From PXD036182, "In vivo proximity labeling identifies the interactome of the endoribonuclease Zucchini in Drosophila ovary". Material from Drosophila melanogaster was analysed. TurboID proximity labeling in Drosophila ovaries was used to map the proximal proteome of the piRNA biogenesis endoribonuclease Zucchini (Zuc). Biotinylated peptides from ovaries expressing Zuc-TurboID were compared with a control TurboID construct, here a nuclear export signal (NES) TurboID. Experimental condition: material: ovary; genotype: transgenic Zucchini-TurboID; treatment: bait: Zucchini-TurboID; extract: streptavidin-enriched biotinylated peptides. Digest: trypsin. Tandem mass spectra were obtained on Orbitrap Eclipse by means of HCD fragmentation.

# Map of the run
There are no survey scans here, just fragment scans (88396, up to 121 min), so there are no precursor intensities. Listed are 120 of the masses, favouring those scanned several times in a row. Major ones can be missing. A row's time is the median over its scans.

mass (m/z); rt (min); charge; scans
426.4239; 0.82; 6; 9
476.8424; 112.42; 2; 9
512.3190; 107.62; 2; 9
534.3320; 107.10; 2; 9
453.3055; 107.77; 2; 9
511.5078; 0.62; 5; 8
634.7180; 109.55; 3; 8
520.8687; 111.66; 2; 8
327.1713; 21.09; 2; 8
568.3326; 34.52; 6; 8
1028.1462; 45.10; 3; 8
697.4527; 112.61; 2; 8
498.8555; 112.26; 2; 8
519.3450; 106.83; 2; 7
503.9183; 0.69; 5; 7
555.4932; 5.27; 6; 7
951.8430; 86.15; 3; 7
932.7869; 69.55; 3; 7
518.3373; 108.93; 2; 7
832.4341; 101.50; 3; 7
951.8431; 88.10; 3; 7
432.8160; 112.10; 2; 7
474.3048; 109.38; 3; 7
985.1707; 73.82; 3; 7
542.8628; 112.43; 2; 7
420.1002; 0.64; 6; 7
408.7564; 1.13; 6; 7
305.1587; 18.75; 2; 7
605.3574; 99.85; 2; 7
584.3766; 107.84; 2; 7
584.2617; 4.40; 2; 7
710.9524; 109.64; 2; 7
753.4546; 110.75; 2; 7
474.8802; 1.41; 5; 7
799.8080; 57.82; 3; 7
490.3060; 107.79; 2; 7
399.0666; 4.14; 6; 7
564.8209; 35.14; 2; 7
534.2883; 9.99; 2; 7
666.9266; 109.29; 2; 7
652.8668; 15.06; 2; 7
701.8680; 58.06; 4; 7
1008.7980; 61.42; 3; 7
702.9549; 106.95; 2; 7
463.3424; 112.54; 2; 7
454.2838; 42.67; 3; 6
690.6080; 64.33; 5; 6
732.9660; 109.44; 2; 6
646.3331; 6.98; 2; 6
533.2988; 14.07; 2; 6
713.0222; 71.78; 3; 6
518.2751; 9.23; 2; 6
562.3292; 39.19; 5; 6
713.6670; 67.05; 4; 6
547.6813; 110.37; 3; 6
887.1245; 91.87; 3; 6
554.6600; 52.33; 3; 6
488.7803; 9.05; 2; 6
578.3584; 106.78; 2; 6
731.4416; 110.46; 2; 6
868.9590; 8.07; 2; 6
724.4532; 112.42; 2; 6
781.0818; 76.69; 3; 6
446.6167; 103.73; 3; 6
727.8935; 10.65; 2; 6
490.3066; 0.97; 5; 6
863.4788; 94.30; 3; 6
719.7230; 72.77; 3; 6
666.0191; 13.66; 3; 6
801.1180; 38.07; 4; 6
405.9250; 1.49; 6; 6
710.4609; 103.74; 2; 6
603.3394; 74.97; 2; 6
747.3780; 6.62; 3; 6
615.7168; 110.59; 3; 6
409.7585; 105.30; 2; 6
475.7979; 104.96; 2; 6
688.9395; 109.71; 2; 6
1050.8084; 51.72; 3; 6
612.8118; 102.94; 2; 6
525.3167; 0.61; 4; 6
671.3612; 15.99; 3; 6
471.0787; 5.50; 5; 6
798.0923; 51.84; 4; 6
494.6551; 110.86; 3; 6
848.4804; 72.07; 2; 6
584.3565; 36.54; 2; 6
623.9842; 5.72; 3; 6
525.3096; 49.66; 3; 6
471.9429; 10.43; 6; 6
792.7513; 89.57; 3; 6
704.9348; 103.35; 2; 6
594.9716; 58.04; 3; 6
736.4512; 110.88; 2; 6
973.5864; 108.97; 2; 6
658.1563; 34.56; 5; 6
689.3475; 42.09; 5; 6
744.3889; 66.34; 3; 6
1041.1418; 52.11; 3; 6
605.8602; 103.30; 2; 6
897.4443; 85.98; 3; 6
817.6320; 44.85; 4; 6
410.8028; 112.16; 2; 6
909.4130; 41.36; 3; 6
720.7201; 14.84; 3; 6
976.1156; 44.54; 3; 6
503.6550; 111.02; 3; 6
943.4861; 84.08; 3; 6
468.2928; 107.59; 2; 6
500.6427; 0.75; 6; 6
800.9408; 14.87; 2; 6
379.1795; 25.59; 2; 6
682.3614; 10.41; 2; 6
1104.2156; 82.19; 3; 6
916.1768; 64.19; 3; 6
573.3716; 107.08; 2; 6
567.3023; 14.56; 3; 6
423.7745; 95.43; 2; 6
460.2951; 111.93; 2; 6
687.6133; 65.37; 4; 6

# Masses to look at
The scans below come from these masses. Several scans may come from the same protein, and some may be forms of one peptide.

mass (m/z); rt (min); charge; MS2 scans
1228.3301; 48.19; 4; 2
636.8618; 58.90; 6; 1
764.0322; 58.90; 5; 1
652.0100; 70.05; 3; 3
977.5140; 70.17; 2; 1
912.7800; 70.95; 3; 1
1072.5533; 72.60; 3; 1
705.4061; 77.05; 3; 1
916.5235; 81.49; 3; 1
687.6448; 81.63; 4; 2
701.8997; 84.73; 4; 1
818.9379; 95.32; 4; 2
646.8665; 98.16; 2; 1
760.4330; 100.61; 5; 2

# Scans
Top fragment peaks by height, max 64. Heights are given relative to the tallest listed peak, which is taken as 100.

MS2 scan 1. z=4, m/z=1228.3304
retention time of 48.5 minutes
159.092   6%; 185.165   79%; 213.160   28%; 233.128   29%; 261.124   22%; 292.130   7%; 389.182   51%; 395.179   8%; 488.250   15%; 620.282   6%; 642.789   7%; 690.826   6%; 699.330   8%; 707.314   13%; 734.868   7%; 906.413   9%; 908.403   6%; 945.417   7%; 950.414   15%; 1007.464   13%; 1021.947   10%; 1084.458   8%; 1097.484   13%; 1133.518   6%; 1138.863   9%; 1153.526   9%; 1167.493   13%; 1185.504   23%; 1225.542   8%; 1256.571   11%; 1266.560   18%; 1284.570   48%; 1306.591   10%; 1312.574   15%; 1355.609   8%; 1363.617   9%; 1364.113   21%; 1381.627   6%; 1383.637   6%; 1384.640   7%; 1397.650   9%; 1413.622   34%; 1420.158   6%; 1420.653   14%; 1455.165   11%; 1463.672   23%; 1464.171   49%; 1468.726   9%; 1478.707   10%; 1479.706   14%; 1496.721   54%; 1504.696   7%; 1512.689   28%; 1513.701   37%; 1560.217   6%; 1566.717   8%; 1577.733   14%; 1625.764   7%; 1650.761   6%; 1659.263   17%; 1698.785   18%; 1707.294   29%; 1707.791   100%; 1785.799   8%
Shortlist: unidentified

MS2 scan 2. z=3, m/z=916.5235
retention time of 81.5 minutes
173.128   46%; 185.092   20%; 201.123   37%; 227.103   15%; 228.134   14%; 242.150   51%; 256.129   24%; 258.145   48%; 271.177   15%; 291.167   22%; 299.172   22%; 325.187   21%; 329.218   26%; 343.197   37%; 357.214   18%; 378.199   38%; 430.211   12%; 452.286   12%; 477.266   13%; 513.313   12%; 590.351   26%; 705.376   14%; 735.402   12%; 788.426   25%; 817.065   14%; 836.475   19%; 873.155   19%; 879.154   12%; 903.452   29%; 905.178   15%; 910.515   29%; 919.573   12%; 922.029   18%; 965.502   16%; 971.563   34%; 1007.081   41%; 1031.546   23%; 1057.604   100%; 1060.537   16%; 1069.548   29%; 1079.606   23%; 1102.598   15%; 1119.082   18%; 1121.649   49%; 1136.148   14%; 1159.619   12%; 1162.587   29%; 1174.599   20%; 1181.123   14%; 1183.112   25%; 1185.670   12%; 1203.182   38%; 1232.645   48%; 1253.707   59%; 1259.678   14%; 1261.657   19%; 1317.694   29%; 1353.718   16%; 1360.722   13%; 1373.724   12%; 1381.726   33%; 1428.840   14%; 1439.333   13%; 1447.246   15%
Shortlist:
1) LQTYKTAVETAILLLRIDDIVSGSK 99%
What each peak is: 242.15 (b2), 291.17 (y3), 325.19 (b3-H2O), 343.20 (b3), 378.20 (y4), 477.27 (y5), 590.35 (y6), 705.38 (y7), 735.40 (b6), 788.43 (b7-H2O), 910.52 (precursor-H2O^3), 922.03 (y17^2), 971.56 (y18^2), 1007.08 (y19^2), 1057.60 (y20^2), 1079.61 (b19^2), 1121.65 (y21^2), 1136.15 (b20^2), 1203.18 (y22^2), 1253.71 (y23^2), 1428.84 (y13)
Another precursor seems to contribute: TVGVLGAGLMGAGIVQVSVDKGYQVVMKDATEAGLAR (4+), giving 201.12 (b2), 258.15 (b3), 357.21 (b4), 903.45 (y9), 1031.55 (y10), 1162.59 (y11), 1261.66 (y12), 1360.72 (y13)

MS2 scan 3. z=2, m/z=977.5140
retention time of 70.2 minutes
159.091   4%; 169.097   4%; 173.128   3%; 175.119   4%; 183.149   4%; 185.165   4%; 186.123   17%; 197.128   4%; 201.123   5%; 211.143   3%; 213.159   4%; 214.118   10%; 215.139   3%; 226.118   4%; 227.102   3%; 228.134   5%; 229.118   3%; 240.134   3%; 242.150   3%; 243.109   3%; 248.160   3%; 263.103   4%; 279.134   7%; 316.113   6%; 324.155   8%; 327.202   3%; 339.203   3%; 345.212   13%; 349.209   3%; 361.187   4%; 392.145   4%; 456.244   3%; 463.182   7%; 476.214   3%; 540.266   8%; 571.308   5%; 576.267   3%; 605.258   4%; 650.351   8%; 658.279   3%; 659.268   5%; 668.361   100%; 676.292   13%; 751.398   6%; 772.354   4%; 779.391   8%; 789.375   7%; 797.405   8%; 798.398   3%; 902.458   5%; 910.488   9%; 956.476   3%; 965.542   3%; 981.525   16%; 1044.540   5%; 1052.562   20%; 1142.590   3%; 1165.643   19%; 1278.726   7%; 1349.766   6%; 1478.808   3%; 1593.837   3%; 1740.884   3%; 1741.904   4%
Shortlist:
1) NVFDEAILAALEPPEPTK 99%
What each peak is: 186.12 (a2), 214.12 (b2), 227.10 (internal-EP), 248.16 (y2), 263.10 (internal-FD), 316.11 (internal-DEA), 324.16 (internal-EPP), 327.20 (y3-H2O), 345.21 (y3), 361.19 (b3), 392.15 (internal-FDE), 456.24 (y4-H2O), 463.18 (internal-FDEA), 476.21 (b4), 571.31 (y5), 605.26 (b5), 650.35 (y6-H2O), 658.28 (b6-H2O), 659.27 (b6-NH3), 668.36 (y6), 676.29 (b6), 772.35 (b7-NH3), 779.39 (y7-H2O), 789.38 (b7), 797.41 (y7), 902.46 (b8), 910.49 (y8), 956.48 (b9-NH3), 981.53 (y9), 1044.54 (b10), 1052.56 (y10), 1165.64 (y11), 1278.73 (y12), 1349.77 (y13), 1478.81 (y14), 1593.84 (y15)

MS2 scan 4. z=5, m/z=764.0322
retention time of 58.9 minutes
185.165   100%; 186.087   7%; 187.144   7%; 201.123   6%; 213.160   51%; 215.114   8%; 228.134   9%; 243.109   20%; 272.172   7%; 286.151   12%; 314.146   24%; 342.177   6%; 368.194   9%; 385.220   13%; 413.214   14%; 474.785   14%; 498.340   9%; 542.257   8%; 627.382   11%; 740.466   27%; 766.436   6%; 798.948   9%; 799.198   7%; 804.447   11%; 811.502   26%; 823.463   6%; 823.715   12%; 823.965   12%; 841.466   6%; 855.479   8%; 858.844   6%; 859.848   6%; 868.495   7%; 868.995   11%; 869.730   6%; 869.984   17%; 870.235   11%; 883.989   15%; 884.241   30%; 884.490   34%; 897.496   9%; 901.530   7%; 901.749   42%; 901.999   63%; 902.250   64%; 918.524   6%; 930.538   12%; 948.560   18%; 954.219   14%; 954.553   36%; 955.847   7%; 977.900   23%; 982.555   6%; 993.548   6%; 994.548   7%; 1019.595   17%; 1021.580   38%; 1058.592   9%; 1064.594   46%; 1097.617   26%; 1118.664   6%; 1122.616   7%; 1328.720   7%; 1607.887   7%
Shortlist:
1) LVAGGGAVEMAASQLLTRKQVKGPYTAVAHALEIIPR 99%
What each peak is: 185.17 (a2), 186.09 (internal-AGG), 213.16 (b2), 228.13 (internal-QV), 243.11 (internal-AGGG), 272.17 (y2), 474.79 (y8^2), 498.34 (y4), 627.38 (y5), 740.47 (y6), 804.45 (y15^2), 811.50 (y7), 858.84 (y23^3), 868.50 (y16^2), 869.00 (y16^2+i), 901.53 (y24^3), 930.54 (y25^3), 948.56 (y8), 954.22 (y26^3), 954.55 (y26^3+i), 977.90 (y27^3), 1019.60 (y9), 1021.58 (y28^3), 1064.59 (y29^3), 1097.62 (y30^3), 1118.66 (y10), 1607.89 (y15)

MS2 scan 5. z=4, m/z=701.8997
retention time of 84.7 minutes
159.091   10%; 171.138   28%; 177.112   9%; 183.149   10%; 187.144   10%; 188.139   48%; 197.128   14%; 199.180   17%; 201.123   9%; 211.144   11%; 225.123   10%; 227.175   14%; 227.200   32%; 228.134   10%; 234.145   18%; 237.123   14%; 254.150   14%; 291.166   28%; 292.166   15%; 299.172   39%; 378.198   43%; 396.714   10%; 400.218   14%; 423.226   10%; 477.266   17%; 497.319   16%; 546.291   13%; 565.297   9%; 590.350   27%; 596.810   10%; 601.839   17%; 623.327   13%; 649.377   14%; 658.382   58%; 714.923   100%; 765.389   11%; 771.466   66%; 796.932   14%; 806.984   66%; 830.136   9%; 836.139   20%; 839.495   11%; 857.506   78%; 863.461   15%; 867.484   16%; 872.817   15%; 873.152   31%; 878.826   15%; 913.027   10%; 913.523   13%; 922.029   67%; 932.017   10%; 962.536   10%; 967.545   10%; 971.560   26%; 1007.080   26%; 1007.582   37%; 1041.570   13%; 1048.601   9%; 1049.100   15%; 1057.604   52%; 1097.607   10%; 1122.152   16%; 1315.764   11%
Compared with scan 2, the neutral mass is about 57.02 Da heavier. Recurring here: scan 2's y3, y4, y5, y6, y17^2, y18^2, y19^2 and y20^2. Moved by the same mass: scan 2's b2 to 299.17, b3 to 400.22.
Shortlist:
1) (cam)-LQTYKTAVETAILLLRIDDIVSGSK 75%
2) none of these 25%
What each peak is: 199.18 (internal-IL-CO), 227.18 (internal-IL), 234.15 (y2), 291.17 (y3), 292.17 (internal-YK), 299.17 (b2), 378.20 (y4), 396.71 (b6^2), 400.22 (b3), 423.23 (b7-H2O^2), 477.27 (y5), 546.29 (b9^2), 590.35 (y6), 596.81 (b10^2), 601.84 (y11^2), 623.33 (b11-H2O^2), 649.38 (y12-H2O^2), 658.38 (y12^2), 714.92 (y13^2), 771.47 (y14^2), 806.98 (y15^2), 836.14 (y23^3), 857.51 (y16^2), 863.46 (b7), 878.83 (y24^3), 913.03 (y17-H2O^2), 913.52 (y17-NH3^2), 922.03 (y17^2), 962.54 (b8), 971.56 (y18^2), 1007.08 (y19^2), 1007.58 (y19^2+i), 1048.60 (y20-H2O^2), 1049.10 (y20-NH3^2), 1057.60 (y20^2), 1315.76 (y12)

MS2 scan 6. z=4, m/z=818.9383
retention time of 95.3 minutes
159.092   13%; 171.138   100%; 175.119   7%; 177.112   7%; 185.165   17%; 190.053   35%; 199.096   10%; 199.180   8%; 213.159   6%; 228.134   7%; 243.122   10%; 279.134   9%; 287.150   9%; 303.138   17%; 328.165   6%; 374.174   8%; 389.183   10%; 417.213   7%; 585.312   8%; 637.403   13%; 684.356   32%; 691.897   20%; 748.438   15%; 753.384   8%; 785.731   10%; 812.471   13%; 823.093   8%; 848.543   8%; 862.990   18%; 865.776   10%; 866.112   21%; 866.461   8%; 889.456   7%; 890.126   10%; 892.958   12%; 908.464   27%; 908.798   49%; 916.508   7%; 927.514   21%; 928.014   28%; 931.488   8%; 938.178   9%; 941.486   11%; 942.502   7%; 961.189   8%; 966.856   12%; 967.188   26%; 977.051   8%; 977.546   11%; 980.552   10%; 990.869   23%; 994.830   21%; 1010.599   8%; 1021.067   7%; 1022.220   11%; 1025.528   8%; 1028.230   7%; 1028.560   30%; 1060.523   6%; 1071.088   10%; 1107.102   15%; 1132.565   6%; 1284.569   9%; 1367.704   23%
Shortlist: no peptide assigned

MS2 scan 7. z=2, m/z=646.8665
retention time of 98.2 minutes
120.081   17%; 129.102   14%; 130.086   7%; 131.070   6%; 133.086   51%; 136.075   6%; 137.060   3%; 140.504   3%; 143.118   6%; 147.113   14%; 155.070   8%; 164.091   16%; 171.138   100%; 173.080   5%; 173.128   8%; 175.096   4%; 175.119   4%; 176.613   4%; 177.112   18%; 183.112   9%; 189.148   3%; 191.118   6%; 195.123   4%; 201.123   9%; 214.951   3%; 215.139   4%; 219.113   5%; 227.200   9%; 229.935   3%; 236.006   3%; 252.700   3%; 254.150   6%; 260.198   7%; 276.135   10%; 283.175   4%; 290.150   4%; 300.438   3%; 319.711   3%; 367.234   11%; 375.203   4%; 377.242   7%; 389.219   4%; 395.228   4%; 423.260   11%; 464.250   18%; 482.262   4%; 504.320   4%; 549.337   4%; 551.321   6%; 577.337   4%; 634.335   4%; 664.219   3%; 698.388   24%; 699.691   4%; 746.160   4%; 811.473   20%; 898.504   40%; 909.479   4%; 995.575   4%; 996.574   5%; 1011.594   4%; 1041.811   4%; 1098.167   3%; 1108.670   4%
Shortlist:
1) (pyro)-QGLLSLFQYLK 99%
What each peak is: 120.08 (immonium F), 129.10 (y1-H2O), 130.09 (y1-NH3), 136.08 (immonium Y), 147.11 (y1), 254.15 (a3), 260.20 (y2), 367.23 (a4), 389.22 (internal-LFQ), 395.23 (b4), 423.26 (y3), 464.25 (b5-H2O), 482.26 (b5), 551.32 (y4), 577.34 (b6-H2O), 698.39 (y5), 811.47 (y6), 898.50 (y7), 1011.59 (y8)

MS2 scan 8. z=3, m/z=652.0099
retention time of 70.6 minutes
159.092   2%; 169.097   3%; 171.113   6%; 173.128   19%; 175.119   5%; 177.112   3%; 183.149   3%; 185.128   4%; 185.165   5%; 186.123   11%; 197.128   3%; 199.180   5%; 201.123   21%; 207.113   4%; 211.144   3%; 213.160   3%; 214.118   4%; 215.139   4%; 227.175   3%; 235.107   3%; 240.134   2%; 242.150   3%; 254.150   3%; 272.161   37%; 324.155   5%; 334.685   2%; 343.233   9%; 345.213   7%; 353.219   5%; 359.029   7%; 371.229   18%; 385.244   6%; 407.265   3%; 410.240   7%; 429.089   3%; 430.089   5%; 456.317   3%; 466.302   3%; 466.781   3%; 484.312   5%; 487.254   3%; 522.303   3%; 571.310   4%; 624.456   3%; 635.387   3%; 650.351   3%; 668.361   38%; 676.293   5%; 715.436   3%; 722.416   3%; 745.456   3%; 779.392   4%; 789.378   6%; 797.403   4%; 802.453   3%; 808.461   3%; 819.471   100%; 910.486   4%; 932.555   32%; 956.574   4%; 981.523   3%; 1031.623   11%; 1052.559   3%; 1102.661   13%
Same neutral mass as scan 3, in a different charge state and at about the same time. The peaks in common include that scan's b7, y3, y5, y6, y7, y8, y9 and y10.
Shortlist:
1) NVFDEAILAALEPPEPTK 99%
What each peak is: 186.12 (a2), 214.12 (b2), 334.69 (y6^2), 345.21 (y3), 571.31 (y5), 650.35 (y6-H2O), 668.36 (y6), 676.29 (b6), 779.39 (y7-H2O), 789.38 (b7), 797.40 (y7), 910.49 (y8), 981.52 (y9), 1052.56 (y10)

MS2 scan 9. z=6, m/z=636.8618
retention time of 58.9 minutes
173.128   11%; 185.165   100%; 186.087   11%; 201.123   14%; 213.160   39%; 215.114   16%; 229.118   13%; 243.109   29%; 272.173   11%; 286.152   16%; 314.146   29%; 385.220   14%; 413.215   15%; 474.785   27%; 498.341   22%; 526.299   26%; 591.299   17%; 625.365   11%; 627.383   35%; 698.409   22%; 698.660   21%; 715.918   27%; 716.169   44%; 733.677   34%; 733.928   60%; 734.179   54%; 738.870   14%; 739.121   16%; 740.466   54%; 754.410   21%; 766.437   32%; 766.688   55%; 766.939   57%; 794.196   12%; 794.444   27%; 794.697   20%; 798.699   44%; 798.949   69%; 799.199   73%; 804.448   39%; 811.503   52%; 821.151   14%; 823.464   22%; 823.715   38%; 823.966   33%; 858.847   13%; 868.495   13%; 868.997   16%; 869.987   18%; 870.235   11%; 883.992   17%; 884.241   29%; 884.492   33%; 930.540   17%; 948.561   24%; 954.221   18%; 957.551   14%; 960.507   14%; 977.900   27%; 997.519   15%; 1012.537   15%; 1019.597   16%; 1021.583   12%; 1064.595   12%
Same neutral mass as scan 4, at another charge and at about the same time. The peaks in common include that scan's y15^2, y16^2, y23^3, y25^3, y26^3, y27^3, y28^3 and y29^3.
Shortlist:
1) LVAGGGAVEMAASQLLTRKQVKGPYTAVAHALEIIPR 99%
What each peak is: 185.17 (a2), 186.09 (internal-AGG), 213.16 (b2), 243.11 (internal-AGGG), 272.17 (y2), 474.79 (y8^2), 498.34 (y4), 526.30 (b7), 625.37 (b8), 627.38 (y5), 740.47 (y6), 754.41 (b9), 766.94 (y14-H2O^2), 804.45 (y15^2), 811.50 (y7), 821.15 (y22^3), 858.85 (y23^3), 868.50 (y16^2), 869.00 (y16^2+i), 930.54 (y25^3), 948.56 (y8), 954.22 (y26^3), 977.90 (y27^3), 1019.60 (y9), 1021.58 (y28^3), 1064.60 (y29^3)

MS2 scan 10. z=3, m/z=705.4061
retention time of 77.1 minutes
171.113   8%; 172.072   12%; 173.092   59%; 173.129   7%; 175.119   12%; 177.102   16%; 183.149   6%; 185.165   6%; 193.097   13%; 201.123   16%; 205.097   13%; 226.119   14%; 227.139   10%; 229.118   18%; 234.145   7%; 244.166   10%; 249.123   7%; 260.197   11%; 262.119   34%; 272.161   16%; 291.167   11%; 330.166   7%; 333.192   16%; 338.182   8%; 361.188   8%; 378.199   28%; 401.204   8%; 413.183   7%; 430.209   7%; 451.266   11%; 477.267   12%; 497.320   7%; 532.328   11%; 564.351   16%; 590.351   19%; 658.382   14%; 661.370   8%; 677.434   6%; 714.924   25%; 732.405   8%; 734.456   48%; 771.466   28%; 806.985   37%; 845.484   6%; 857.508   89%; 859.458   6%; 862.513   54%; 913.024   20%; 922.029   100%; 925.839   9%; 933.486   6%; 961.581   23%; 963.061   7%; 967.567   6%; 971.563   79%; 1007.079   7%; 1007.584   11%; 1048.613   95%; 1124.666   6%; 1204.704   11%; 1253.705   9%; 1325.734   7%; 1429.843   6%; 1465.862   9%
Compared with scan 2, the neutral mass is about 633.35 Da lighter. Shared peaks include scan 2's y3, y4, y5, y6, y17^2, y18^2 and y19^2.
Shortlist:
1) TAVETAILLLRIDDIVSGSK 99%
What each peak is: 171.11 (internal-AV), 173.09 (b2), 201.12 (internal-VE-CO), 229.12 (internal-VE), 234.15 (y2), 244.17 (a3), 272.16 (b3), 291.17 (y3), 330.17 (internal-VET), 378.20 (y4), 401.20 (b4), 477.27 (y5), 590.35 (y6), 658.38 (y12^2), 714.92 (y13^2), 771.47 (y14^2), 806.99 (y15^2), 857.51 (y16^2), 913.02 (y17-H2O^2), 922.03 (y17^2), 933.49 (y9), 971.56 (y18^2), 1007.08 (y19^2), 1007.58 (y19^2+i)
Another precursor seems to contribute: GFGVSVQGIIIYR (2+), giving 175.12 (y1), 205.10 (b2), 262.12 (b3), 338.18 (y2), 361.19 (b4), 451.27 (y3), 564.35 (y4), 677.43 (y5), 734.46 (y6), 862.51 (y7), 961.58 (y8), 1048.61 (y9), 1204.70 (y11)

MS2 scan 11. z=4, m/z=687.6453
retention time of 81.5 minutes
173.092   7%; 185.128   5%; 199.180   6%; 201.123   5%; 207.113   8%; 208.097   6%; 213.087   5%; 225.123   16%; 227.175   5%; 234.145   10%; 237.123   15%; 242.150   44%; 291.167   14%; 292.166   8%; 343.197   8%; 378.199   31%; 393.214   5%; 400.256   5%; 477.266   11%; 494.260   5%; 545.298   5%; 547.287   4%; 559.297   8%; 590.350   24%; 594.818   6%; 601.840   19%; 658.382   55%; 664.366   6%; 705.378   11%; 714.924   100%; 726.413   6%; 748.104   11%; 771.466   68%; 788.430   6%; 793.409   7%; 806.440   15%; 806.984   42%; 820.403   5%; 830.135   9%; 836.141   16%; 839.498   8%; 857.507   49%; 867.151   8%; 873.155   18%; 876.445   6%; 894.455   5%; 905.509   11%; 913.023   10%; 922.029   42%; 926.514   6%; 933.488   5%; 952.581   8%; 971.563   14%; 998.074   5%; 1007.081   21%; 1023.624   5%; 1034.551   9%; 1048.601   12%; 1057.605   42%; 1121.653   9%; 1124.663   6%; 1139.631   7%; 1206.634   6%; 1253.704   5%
Same neutral mass as scan 2, in a different charge state and at about the same time. The peaks in common include that scan's y6, y7, y17^2, y18^2, y19^2, y20^2, y21^2 and y23^2.
Shortlist:
1) LQTYKTAVETAILLLRIDDIVSGSK 99%
What each peak is: 173.09 (internal-TA), 185.13 (internal-AI), 199.18 (internal-IL-CO), 225.12 (b2-NH3), 227.18 (internal-IL), 234.15 (y2), 242.15 (b2), 291.17 (y3), 292.17 (internal-YK), 343.20 (b3), 378.20 (y4), 393.21 (internal-TYK), 400.26 (internal-KTAV), 477.27 (y5), 494.26 (internal-TYKT), 545.30 (y10^2), 559.30 (b10-H2O^2), 590.35 (y6), 594.82 (b11-H2O^2), 601.84 (y11^2), 658.38 (y12^2), 705.38 (y7), 714.92 (y13^2), 748.10 (y21^3), 771.47 (y14^2), 788.43 (b7-H2O), 806.44 (b7), 806.98 (y15^2), 820.40 (y8), 836.14 (y23^3), 857.51 (y16^2), 905.51 (b8), 913.02 (y17-H2O^2), 922.03 (y17^2), 933.49 (y9), 971.56 (y18^2), 998.07 (y19-H2O^2), 1007.08 (y19^2), 1034.55 (b9), 1048.60 (y20-H2O^2), 1057.61 (y20^2), 1121.65 (y21^2), 1206.63 (b11), 1253.70 (y23^2)

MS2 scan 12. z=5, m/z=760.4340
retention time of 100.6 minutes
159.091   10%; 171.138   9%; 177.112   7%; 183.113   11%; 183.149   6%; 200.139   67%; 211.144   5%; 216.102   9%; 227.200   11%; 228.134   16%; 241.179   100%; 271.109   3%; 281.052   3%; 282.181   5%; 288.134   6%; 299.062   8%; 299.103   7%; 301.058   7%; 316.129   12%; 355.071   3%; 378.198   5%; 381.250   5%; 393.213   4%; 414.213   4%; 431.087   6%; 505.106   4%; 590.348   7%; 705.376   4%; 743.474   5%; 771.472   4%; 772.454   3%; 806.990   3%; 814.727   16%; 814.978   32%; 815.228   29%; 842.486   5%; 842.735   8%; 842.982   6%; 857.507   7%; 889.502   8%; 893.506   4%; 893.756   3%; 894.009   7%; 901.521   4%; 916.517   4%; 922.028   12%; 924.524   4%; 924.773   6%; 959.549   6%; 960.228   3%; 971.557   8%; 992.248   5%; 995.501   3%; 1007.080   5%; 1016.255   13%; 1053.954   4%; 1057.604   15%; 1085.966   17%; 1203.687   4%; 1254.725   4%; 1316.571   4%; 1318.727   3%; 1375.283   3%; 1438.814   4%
Relative to scan 11, this peptide measures about 1050.58 Da heavier. The peaks in common include that scan's y7, y14^2, y15^2, y16^2, y17^2, y18^2, y19^2 and y20^2.
Shortlist:
1) NIWEPLAVKLQTYKTAVETAILLLRIDDIVSGSK 90%
What each peak is: 159.09 (immonium W), 200.14 (a2), 228.13 (b2), 282.18 (internal-PLA), 378.20 (y4), 381.25 (internal-PLAV), 393.21 (internal-TYK), 414.21 (b3), 590.35 (y6), 705.38 (y7), 771.47 (y14^2), 806.99 (y15^2), 857.51 (y16^2), 916.52 (y25^3), 922.03 (y17^2), 971.56 (y18^2), 992.25 (y27^3), 1007.08 (y19^2), 1057.60 (y20^2), 1085.97 (y30^3)

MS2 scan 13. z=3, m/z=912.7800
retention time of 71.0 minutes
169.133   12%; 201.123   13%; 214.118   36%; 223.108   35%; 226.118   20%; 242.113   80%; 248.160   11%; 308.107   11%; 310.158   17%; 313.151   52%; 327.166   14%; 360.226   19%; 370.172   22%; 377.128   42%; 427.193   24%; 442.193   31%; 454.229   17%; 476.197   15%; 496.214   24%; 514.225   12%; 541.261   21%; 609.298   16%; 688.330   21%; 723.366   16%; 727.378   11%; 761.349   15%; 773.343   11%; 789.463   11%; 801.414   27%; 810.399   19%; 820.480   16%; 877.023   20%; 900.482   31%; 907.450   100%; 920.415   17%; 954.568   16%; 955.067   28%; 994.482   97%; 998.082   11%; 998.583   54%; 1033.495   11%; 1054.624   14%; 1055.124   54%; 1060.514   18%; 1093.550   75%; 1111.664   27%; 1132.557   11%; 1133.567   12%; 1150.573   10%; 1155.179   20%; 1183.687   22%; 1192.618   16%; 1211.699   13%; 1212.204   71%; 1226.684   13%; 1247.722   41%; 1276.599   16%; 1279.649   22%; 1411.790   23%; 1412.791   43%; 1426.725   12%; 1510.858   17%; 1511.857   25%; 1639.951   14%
Shortlist:
1) SYPQTDVFLVC(cam)FSVVSPSSFENVK 90%
What each peak is: 223.11 (a2), 310.16 (y5-NH3^2), 327.17 (internal-PQT), 360.23 (y3), 442.19 (internal-PQTD), 454.23 (y8^2), 541.26 (internal-PQTDV), 688.33 (internal-PQTDVF), 723.37 (y6), 773.34 (b7-H2O), 810.40 (y7), 907.45 (y8), 920.42 (b8-H2O), 994.48 (y9), 1033.50 (b9-H2O), 1093.55 (y10), 1132.56 (b10-H2O), 1133.57 (b10-H2O+i), 1150.57 (b10), 1192.62 (y11), 1279.65 (y12), 1426.73 (y13)

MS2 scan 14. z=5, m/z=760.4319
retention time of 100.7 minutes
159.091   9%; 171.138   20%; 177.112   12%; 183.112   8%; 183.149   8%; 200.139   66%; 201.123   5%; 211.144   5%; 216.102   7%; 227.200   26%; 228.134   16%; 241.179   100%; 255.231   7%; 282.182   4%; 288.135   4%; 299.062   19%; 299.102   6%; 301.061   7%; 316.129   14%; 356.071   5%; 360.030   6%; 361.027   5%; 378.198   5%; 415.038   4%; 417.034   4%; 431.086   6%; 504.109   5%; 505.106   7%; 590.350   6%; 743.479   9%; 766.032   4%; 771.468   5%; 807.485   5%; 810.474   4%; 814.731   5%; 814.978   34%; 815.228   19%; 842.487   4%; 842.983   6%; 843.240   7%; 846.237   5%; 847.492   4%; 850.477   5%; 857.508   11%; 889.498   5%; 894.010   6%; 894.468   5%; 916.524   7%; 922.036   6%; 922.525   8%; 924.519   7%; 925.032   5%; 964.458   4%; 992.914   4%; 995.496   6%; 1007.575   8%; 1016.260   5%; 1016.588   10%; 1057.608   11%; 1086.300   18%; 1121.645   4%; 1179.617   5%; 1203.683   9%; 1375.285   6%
The same precursor as scan 12 and at about the same time. The peaks in common include scan 12's b2, y4, y6, y14^2, y16^2, y17^2, y20^2 and y25^3.
Shortlist:
1) NIWEPLAVKLQTYKTAVETAILLLRIDDIVSGSK 90%
What each peak is: 159.09 (immonium W), 200.14 (a2), 228.13 (b2), 282.18 (internal-PLA), 378.20 (y4), 590.35 (y6), 771.47 (y14^2), 842.98 (b14^2), 857.51 (y16^2), 916.52 (y25^3), 922.04 (y17^2), 1057.61 (y20^2), 1121.65 (y21^2)

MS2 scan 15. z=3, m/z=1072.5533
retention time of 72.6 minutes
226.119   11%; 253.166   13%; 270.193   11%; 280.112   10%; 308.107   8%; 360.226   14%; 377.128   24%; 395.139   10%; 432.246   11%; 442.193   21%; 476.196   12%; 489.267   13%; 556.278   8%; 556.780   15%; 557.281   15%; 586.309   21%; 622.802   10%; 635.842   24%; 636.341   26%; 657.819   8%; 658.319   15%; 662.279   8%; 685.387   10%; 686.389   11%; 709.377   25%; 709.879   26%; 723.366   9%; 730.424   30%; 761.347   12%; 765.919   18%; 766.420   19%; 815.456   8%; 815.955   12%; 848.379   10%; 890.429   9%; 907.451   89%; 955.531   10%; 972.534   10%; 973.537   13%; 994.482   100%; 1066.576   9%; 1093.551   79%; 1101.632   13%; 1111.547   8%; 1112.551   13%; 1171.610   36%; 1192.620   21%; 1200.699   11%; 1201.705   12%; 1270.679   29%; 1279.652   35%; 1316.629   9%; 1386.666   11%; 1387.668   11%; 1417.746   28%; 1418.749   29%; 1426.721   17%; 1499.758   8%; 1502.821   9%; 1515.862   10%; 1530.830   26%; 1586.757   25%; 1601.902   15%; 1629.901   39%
Against scan 13, the neutral mass is about 479.32 Da heavier. Shared peaks include that scan's y3, y6, y8, y9, y10, y11, y12 and y13. Moved by the same mass: scan 13's b10 to 1629.90 (b14 here).
Shortlist:
1) LRPLSYPQTDVFLVC(cam)FSVVSPSSFENVK 99%
What each peak is: 226.12 (internal-PQ), 253.17 (b2-NH3), 270.19 (b2), 280.11 (internal-C(cam)F-CO), 308.11 (internal-C(cam)F), 360.23 (y3), 377.13 (internal-C(cam)FS-H2O), 395.14 (internal-C(cam)FS), 442.19 (internal-PQTD), 489.27 (y4), 586.31 (b10^2), 635.84 (b11^2), 636.34 (y5), 662.28 (internal-PSSFEN), 709.38 (b12^2), 709.88 (b12^2+i), 723.37 (y6), 730.42 (b6), 765.92 (b13^2), 766.42 (b13^2+i), 815.46 (b14^2), 815.96 (b14^2+i), 890.43 (y8-NH3), 907.45 (y8), 955.53 (b8), 994.48 (y9), 1093.55 (y10), 1171.61 (b10), 1192.62 (y11), 1270.68 (b11), 1279.65 (y12), 1316.63 (y23-NH3^2), 1417.75 (b12), 1418.75 (b12+i), 1426.72 (y13), 1530.83 (b13), 1586.76 (y14), 1601.90 (a14), 1629.90 (b14)

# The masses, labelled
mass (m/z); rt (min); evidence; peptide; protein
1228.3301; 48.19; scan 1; unknown; -
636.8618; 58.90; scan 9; LVAGGGAVEMAASQLLTRKQVKGPYTAVAHALEIIPR; CCT3
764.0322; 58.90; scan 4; LVAGGGAVEMAASQLLTRKQVKGPYTAVAHALEIIPR; CCT3
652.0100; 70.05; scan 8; NVFDEAILAALEPPEPTK; Cdc42
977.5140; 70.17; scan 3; NVFDEAILAALEPPEPTK; Cdc42
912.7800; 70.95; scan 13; SYPQTDVFLVC(cam)FSVVSPSSFENVK; Cdc42
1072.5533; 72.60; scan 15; LRPLSYPQTDVFLVC(cam)FSVVSPSSFENVK; Cdc42
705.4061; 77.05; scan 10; TAVETAILLLRIDDIVSGSK; CCT3
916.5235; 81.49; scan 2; LQTYKTAVETAILLLRIDDIVSGSK; CCT3
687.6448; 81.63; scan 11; LQTYKTAVETAILLLRIDDIVSGSK; CCT3
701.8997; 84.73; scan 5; (cam)-LQTYKTAVETAILLLRIDDIVSGSK (uncertain); CCT3, if the peptide is right
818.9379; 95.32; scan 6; unknown; -
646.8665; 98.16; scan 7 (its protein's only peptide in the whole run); (pyro)-QGLLSLFQYLK; Protein TEX261 (Q8T924) (rests on one peptide)
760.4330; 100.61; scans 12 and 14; NIWEPLAVKLQTYKTAVETAILLLRIDDIVSGSK; CCT3

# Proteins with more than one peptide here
- Scans 2, 4, 9, 10, 11, 12 and 14: 4 peptides of T-complex protein 1 subunit gamma (CCT3, P48605). These scans cover residues 409-445 and 493-526 of its 544 residues. Scan 5 may belong here too.
- Scans 3, 8, 13 and 15: 3 peptides of Cdc42 homolog (Cdc42, P40793). These scans cover residues 67-94 and 167-184 of its 191 residues.